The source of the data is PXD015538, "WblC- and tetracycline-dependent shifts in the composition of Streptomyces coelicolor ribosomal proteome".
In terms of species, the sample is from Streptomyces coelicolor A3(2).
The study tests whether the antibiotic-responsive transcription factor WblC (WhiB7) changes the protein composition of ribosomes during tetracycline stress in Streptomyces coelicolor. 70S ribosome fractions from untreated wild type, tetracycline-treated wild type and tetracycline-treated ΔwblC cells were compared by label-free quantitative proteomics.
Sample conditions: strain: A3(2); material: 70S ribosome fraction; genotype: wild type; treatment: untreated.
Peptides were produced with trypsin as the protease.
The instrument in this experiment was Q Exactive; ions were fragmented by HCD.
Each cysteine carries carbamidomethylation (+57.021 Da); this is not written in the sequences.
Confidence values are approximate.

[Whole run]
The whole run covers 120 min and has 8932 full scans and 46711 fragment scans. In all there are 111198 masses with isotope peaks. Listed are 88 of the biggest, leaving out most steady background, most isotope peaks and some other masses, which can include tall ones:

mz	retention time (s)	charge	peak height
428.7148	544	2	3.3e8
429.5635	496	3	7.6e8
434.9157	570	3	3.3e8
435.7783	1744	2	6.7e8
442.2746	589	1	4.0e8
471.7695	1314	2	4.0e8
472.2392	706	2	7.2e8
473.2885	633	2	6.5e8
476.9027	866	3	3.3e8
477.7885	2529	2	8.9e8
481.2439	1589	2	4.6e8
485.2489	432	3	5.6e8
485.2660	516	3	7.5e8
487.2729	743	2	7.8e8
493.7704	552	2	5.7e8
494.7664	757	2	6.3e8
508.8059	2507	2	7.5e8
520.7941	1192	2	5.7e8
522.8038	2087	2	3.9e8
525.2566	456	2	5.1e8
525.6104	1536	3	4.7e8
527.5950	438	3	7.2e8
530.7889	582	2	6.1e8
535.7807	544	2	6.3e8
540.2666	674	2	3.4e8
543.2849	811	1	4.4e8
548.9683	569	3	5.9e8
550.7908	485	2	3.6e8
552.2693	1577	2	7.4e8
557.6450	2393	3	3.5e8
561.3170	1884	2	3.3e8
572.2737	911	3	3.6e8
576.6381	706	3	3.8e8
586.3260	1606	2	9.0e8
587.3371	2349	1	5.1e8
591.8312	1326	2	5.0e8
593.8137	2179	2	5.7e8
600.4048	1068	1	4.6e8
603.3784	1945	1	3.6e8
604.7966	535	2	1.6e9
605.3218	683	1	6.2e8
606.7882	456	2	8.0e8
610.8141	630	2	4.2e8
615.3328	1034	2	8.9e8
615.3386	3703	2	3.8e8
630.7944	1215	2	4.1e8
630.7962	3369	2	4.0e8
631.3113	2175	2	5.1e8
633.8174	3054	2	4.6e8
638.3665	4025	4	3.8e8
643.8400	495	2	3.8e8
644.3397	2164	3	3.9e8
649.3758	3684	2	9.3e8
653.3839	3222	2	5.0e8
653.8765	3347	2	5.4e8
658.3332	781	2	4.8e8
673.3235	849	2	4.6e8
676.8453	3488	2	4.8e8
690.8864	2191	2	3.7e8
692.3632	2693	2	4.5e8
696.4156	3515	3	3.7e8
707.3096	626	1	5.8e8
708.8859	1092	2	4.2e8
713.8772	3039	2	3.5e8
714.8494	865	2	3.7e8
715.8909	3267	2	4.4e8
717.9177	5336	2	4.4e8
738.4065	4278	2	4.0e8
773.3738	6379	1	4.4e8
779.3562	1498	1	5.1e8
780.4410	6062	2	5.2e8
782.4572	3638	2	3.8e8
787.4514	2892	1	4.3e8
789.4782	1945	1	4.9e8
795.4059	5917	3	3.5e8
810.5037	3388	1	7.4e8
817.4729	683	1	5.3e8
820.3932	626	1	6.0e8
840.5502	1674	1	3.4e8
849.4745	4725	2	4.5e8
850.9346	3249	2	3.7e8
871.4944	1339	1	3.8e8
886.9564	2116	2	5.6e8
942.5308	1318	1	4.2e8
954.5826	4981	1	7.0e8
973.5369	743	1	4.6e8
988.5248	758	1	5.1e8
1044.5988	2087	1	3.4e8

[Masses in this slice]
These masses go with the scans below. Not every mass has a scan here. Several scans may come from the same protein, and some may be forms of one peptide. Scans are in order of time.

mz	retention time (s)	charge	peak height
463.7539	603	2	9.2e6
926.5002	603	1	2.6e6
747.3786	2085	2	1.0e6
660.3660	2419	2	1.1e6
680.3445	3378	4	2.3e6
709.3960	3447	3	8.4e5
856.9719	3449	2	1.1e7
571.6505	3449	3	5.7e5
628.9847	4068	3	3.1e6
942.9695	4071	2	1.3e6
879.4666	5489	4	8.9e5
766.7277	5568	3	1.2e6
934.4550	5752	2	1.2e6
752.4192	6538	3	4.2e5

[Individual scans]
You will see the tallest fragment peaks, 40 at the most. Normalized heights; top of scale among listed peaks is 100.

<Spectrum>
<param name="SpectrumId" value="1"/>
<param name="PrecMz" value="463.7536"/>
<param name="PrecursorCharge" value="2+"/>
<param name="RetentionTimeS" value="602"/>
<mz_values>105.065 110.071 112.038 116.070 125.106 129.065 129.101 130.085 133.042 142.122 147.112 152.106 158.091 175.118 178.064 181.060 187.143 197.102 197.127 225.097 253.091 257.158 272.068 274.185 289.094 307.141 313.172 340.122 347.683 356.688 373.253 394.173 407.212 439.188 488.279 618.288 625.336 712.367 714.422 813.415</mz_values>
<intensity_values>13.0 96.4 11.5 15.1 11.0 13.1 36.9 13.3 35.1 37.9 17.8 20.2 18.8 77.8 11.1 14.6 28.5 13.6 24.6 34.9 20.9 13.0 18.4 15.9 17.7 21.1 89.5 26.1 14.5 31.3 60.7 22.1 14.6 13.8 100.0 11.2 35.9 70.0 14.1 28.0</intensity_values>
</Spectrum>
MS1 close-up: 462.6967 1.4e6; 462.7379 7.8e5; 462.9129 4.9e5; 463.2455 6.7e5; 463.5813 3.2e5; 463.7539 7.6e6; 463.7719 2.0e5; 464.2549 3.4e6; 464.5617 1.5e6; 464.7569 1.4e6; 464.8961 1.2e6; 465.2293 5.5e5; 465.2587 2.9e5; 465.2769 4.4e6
Fragment annotation:
488.28 y4
110.07 immonium H
313.17 y5^2+
175.12 y1
712.37 y6
373.25 y3
625.34 y5
225.10 SH internal
356.69 y6^2+
187.14 a2
813.42 y7
340.12 SHD internal
197.13 b2-18
253.09 HD internal
158.09 y1-17
274.19 y2
407.21 y7^2+
347.68 y6-18^2+
439.19 SHDV internal
197.10 SH-28 internal
257.16 y2-17
Likeliest peptide: LTSHDVVR (prob. 99%)

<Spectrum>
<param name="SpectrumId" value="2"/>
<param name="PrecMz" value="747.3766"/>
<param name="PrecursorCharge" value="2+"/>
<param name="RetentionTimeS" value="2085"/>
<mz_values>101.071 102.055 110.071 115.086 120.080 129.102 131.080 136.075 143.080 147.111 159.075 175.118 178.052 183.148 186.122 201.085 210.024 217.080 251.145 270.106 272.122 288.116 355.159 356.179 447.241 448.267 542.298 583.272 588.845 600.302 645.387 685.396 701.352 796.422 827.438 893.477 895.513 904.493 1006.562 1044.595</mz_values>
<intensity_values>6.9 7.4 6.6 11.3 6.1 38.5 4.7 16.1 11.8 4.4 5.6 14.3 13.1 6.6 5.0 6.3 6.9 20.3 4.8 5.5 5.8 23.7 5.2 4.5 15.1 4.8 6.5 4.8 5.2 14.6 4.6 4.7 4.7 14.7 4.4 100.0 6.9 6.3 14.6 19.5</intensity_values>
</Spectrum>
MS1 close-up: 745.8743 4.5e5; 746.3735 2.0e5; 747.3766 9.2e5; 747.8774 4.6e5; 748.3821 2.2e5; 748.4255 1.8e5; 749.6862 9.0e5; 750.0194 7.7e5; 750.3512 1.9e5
Fragment annotation:
893.48 y8
288.12 b3
217.08 b2
447.24 y8^2+
796.42 y7
1006.56 y9
600.30 y5
175.12 y1
143.08 AA internal
115.09 AA-28 internal
102.06 immonium E
101.07 immonium Q
201.09 EA internal
272.12 EAA internal
270.11 b3-18
355.16 PEQ internal
583.27 b6-18
Likeliest peptide: SEAAELPPVPEQAR (prob. 99%)

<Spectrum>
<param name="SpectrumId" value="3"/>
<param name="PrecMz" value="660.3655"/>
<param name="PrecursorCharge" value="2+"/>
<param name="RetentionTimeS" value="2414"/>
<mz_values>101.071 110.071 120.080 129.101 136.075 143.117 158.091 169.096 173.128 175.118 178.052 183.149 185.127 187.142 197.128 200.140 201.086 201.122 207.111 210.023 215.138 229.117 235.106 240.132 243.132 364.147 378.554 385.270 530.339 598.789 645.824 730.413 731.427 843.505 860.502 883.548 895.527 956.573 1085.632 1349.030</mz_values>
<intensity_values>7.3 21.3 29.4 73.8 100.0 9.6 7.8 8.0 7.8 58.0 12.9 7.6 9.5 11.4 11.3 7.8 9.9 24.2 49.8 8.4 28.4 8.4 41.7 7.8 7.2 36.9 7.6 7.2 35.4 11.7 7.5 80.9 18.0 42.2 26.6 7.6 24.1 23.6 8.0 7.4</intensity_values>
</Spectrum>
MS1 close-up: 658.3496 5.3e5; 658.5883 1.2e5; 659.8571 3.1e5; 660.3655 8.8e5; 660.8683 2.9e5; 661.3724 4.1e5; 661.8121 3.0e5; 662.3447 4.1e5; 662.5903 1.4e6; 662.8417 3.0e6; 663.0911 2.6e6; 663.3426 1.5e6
Fragment annotation:
136.08 immonium Y
730.41 y7
175.12 y1
207.11 a2
843.51 y8
235.11 b2
364.15 b3
530.34 y5
215.14 EL-28 internal
956.57 y9
201.09 AE internal
185.13 LA internal
1085.63 y10
158.09 y1-17
243.13 EL internal
Likeliest peptide: YAELLAEAGVKR (prob. 99%)

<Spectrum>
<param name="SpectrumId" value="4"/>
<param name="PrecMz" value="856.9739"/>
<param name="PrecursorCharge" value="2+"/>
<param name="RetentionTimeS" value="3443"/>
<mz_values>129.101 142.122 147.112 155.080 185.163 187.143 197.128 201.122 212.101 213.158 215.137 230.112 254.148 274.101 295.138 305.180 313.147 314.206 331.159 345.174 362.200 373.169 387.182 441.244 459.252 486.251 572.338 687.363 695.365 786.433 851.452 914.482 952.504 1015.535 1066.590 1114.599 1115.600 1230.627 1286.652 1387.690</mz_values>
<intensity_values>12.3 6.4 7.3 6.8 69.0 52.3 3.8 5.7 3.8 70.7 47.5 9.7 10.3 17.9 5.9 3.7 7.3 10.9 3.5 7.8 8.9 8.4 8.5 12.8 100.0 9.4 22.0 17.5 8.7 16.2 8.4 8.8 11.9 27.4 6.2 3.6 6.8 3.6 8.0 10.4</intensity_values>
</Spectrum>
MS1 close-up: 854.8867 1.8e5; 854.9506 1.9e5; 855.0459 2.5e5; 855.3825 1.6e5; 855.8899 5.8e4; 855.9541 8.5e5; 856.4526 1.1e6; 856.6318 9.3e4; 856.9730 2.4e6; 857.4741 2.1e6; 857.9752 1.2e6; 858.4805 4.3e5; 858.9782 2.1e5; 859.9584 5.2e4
Fragment annotation:
459.25 y5
213.16 b2
185.16 a2
1015.54 y10
572.34 y6
274.10 TGD internal
687.36 y7
786.43 y8
441.24 y5-18
129.10 y1-18
1387.69 y14
230.11 TQ internal
362.20 y4
914.48 y9
387.18 ITGD internal
373.17 TGDV internal
1286.65 y13
345.17 y4-17
313.15 PGGT internal
147.11 y1
155.08 PG internal
201.12 VT internal
212.10 PGG internal
305.18 y3
1114.60 y11
Likeliest peptide: IVITGDVTQVDLPGGTK (prob. 99%)
Likely also present: TLVANM(ox)ITGVTQGYVK (2+, m/z 855.95): b2 215.14, b3 314.21, y6 695.37, y8 851.45, y9 952.50

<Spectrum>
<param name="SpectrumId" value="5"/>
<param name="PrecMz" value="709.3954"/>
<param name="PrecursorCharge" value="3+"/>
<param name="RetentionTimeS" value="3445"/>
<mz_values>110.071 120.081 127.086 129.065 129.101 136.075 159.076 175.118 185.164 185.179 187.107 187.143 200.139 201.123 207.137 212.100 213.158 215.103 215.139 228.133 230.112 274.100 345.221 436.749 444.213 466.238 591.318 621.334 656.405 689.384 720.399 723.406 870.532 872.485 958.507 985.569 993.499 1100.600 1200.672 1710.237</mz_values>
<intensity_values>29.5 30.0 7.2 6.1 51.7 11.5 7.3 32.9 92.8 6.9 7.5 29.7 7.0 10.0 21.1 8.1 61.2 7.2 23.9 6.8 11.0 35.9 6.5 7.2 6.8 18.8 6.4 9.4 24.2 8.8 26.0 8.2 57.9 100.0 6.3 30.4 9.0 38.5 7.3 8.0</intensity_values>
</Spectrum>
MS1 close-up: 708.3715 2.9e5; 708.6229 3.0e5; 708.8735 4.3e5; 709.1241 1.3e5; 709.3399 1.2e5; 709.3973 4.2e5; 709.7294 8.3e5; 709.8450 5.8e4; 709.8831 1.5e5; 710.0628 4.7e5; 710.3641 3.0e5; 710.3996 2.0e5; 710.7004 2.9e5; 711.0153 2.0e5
Compared with scan 4, the neutral mass is about 413.23 Da heavier. The peaks in common include that scan's b2. Moved by the same mass: that scan's y5 to 872.49 (y9 here), y6 to 985.57 (y10 here), y7 to 1100.60 (y11 here).
Fragment annotation:
872.49 y9
185.16 a2
213.16 b2
1100.60 y11
274.10 TGD internal
175.12 y1
985.57 y10
187.14 IT-28 internal
215.14 IT internal
230.11 TQ internal
201.12 VT internal
212.10 PGG internal
187.11 DV-28 internal
159.08 TG internal
436.75 y9^2+
215.10 DV internal
200.14 QV-28 internal
228.13 QV internal
345.22 y3
Likeliest peptide: IVITGDVTQVDLPGGTKSGLR (prob. 90%)

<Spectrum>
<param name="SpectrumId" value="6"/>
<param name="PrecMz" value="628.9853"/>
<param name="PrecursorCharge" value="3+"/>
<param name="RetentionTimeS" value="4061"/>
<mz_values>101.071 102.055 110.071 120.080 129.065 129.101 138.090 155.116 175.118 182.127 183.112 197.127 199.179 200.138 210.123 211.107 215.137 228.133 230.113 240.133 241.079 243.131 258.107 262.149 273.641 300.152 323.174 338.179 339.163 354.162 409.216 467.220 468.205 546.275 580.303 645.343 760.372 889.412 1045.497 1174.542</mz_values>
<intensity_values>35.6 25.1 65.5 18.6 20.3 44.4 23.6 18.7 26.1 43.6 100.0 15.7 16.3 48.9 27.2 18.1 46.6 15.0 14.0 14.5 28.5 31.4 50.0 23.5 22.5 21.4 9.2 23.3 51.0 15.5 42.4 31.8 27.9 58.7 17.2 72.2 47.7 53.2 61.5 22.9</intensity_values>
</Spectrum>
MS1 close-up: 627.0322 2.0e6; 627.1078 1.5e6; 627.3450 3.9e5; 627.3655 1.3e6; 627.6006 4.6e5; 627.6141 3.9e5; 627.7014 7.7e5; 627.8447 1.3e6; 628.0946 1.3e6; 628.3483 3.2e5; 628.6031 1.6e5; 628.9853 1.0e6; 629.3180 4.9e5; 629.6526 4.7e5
Fragment annotation:
645.34 y5
110.07 immonium H
1045.50 y9
546.28 y4
889.41 y7
339.16 b3-17
258.11 QE internal
200.14 a2
760.37 y6
215.14 EI-28 internal
409.22 y3
101.07 a1
467.22 b4-18
243.13 EI internal
468.21 b4-17
210.12 b2-18
175.12 y1
102.06 immonium E
262.15 y2
338.18 b3-18
1174.54 y10
273.64 y4^2+
300.15 LEG internal
120.08 immonium F
211.11 b2-17
580.30 b5-18
228.13 b2
230.11 QE-28 internal
323.17 y5^2+
Likeliest peptide: QVQEILEGVEDVHFSR (prob. 99%)

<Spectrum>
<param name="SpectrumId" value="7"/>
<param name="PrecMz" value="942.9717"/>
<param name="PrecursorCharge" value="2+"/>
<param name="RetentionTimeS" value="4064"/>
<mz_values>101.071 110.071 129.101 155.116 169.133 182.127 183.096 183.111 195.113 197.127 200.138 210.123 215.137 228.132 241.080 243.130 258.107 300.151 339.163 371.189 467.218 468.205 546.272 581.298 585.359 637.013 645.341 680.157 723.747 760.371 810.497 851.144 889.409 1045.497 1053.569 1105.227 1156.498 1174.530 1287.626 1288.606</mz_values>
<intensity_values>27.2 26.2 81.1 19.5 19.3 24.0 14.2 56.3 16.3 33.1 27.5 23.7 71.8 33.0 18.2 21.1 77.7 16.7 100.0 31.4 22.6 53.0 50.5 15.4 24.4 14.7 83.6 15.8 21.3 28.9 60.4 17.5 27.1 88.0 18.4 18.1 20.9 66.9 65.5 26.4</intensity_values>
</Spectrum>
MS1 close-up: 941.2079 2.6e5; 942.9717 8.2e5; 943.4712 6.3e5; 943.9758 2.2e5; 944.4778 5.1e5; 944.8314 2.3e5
Same neutral mass as scan 6, in a different charge state and at about the same time. Recurring here: scan 6's b2, y4, y5, y6, y7, y9 and y10.
Fragment annotation:
339.16 b3-17
1045.50 y9
645.34 y5
258.11 QE internal
215.14 EI-28 internal
1174.53 y10
1287.63 y11
468.21 b4-17
546.27 y4
228.13 b2
371.19 QEI internal
760.37 y6
200.14 a2
101.07 a1
889.41 y7
110.07 immonium H
210.12 b2-18
467.22 b4-18
243.13 EI internal
300.15 LEG internal
Likeliest peptide: QVQEILEGVEDVHFSR (prob. 99%)

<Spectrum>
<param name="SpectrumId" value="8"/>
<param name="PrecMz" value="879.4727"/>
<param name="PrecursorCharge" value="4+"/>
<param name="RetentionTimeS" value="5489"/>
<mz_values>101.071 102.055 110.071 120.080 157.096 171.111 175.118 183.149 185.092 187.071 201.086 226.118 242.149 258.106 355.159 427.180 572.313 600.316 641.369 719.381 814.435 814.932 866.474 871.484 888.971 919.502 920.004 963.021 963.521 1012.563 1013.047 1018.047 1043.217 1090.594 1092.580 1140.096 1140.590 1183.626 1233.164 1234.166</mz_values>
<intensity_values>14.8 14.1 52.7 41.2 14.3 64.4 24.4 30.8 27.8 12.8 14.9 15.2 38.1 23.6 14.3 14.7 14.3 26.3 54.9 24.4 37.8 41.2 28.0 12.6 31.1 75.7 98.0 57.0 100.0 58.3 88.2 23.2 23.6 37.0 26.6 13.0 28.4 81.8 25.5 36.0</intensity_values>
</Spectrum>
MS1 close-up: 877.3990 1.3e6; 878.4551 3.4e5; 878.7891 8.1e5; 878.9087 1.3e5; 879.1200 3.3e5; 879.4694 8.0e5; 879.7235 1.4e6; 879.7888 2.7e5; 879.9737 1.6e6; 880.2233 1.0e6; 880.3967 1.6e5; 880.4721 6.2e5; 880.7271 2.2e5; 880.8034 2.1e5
Fragment annotation:
963.52 y19^2+ isotope
920.00 y18^2+ isotope
1183.63 y24^2+
919.50 y18^2+
171.11 b2
1012.56 y20^2+
963.02 y19^2+
110.07 immonium H
814.93 y16^2+ isotope
242.15 b3
814.44 y16^2+
1090.59 y22^2+
185.09 SP internal
1233.16 y25^2+
175.12 y1
258.11 EQ internal
1043.22 b31^3+
201.09 AE internal
101.07 immonium Q
157.10 VG internal
572.31 y6
102.06 immonium E
187.07 GE internal
Likeliest peptide: LGAEQTSILHVGEGVVSPLSTVVRVEVGESPGGVR (prob. 90%)

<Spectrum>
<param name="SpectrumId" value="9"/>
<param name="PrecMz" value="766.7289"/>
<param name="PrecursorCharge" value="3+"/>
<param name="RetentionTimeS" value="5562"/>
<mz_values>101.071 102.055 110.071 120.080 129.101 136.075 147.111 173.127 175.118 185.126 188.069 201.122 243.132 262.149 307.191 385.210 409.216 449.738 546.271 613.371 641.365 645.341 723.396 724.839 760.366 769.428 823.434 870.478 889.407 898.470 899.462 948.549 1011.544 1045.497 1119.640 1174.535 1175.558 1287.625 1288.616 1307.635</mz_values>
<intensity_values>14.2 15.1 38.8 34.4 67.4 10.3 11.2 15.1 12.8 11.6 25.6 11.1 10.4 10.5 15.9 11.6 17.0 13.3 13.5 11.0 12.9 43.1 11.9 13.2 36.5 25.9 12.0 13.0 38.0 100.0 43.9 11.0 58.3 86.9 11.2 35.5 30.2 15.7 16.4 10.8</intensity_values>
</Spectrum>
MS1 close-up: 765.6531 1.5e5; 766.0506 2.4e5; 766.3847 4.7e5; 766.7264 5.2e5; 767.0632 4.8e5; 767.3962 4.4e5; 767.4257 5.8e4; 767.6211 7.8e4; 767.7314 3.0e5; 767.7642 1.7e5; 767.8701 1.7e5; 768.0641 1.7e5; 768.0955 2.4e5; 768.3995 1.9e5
Compared with scan 6, this peptide measures about 413.23 Da heavier. The peaks in common include scan 6's y2, y3, y4, y5, y6, y7, y9 and y10. Shifted by that mass: that scan's b2 to 641.37 (b6 here).
Fragment annotation:
898.47 b8
1045.50 y9
1011.54 b9
645.34 y5
110.07 immonium H
889.41 y7
760.37 y6
1174.54 y10
120.08 immonium F
769.43 b7
409.22 y3
1287.63 y11
102.06 immonium E
101.07 immonium Q
546.27 y4
449.74 b8^2+
641.37 b6
175.12 y1
385.21 b7^2+
613.37 a6
262.15 y2
243.13 EI internal
Likeliest peptide: SGLRQVQEILEGVEDVHFSR (prob. 99%)

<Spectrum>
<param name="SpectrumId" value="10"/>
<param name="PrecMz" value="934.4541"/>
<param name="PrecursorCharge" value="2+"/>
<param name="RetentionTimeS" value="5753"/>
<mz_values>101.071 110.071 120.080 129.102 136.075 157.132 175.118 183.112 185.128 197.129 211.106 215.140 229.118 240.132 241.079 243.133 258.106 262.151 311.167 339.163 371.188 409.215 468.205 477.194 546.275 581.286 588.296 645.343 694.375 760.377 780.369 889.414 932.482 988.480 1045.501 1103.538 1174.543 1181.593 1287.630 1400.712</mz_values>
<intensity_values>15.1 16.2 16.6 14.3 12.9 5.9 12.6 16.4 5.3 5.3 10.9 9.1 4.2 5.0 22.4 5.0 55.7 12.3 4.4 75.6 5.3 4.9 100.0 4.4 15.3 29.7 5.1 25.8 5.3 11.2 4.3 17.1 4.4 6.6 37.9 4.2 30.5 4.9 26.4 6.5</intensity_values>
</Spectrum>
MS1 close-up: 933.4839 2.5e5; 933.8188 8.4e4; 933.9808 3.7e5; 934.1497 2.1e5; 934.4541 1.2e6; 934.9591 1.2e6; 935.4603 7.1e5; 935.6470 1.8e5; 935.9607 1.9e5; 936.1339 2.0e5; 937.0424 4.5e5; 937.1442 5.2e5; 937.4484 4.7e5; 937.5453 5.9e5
Compared with scan 7, this peptide measures about 17.04 Da lighter. The peaks in common include scan 7's y4, y5, y6, y7, y9, y10 and y11.
Fragment annotation:
468.21 b4
339.16 b3
258.11 QE internal
1045.50 y9
1174.54 y10
581.29 b5
1287.63 y11
645.34 y5
889.41 y7
120.08 immonium F
183.11 a2
110.07 immonium H
546.28 y4
101.07 immonium Q
175.12 y1
262.15 y2
760.38 y6
211.11 b2
215.14 EI-28 internal
988.48 y8
1400.71 y12
371.19 QEI internal
694.38 b6
243.13 EI internal
409.22 y3
311.17 a3
229.12 VE internal
Likeliest peptide: (pyro)-QVQEILEGVEDVHFSR (prob. 99%)

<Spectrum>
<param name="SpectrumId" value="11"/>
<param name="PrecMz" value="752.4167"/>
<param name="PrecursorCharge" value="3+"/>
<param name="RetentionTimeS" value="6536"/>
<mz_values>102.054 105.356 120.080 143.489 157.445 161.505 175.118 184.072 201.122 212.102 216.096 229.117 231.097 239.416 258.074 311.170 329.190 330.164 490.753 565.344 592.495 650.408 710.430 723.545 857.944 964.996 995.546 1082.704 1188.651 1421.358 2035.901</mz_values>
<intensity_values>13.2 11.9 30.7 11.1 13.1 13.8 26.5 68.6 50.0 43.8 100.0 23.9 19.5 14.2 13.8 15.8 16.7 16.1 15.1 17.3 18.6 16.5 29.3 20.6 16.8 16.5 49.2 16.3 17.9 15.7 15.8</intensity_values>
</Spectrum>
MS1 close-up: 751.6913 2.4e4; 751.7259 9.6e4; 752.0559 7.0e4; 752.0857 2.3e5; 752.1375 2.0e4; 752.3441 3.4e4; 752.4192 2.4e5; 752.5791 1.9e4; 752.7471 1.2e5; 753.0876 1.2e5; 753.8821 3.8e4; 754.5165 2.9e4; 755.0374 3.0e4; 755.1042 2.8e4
Fragment annotation:
216.10 b2
995.55 y9
120.08 immonium F
710.43 y6
175.12 y1
330.16 TEV internal
102.05 immonium E
Likeliest peptide: TNFLTEVVELLGLDHVTVVR with an M+1 precursor (prob. 60%); alternatively another sequence or form (prob. 40%)

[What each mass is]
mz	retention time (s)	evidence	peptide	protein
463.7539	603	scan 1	LTSHDVVR	PhoH-like protein (Q9L2L5)
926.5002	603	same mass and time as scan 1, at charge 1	LTSHDVVR	PhoH-like protein (Q9L2L5)
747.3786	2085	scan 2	SEAAELPPVPEQAR	rsmG
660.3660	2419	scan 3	YAELLAEAGVKR	rsmG
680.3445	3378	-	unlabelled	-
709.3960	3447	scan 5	IVITGDVTQVDLPGGTKSGLR	PhoH-like protein (Q9L2L5)
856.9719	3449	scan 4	IVITGDVTQVDLPGGTK	PhoH-like protein (Q9L2L5)
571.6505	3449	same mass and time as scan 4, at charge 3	IVITGDVTQVDLPGGTK	PhoH-like protein (Q9L2L5)
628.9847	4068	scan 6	QVQEILEGVEDVHFSR	PhoH-like protein (Q9L2L5)
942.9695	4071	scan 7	QVQEILEGVEDVHFSR	PhoH-like protein (Q9L2L5)
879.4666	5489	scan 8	LGAEQTSILHVGEGVVSPLSTVVRVEVGESPGGVR	rsmG
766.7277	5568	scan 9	SGLRQVQEILEGVEDVHFSR	PhoH-like protein (Q9L2L5)
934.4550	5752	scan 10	(pyro)-QVQEILEGVEDVHFSR	PhoH-like protein (Q9L2L5)
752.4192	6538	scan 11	TNFLTEVVELLGLDHVTVVR with an M+1 precursor (uncertain)	rsmG, if the peptide is right

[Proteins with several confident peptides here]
- Scans 1, 4, 5, 6, 7, 9 and 10: 5 peptides of PhoH-like protein (SCO2532, Q9L2L5). These scans cover residues 275-319 of its 359 residues.
- Scans 2, 3 and 8: 3 peptides of Ribosomal RNA small subunit methyltransferase G (rsmG, O54571). These scans cover residues 2-15, 28-39 and 186-220 of its 239 residues. Scan 11 may belong here too.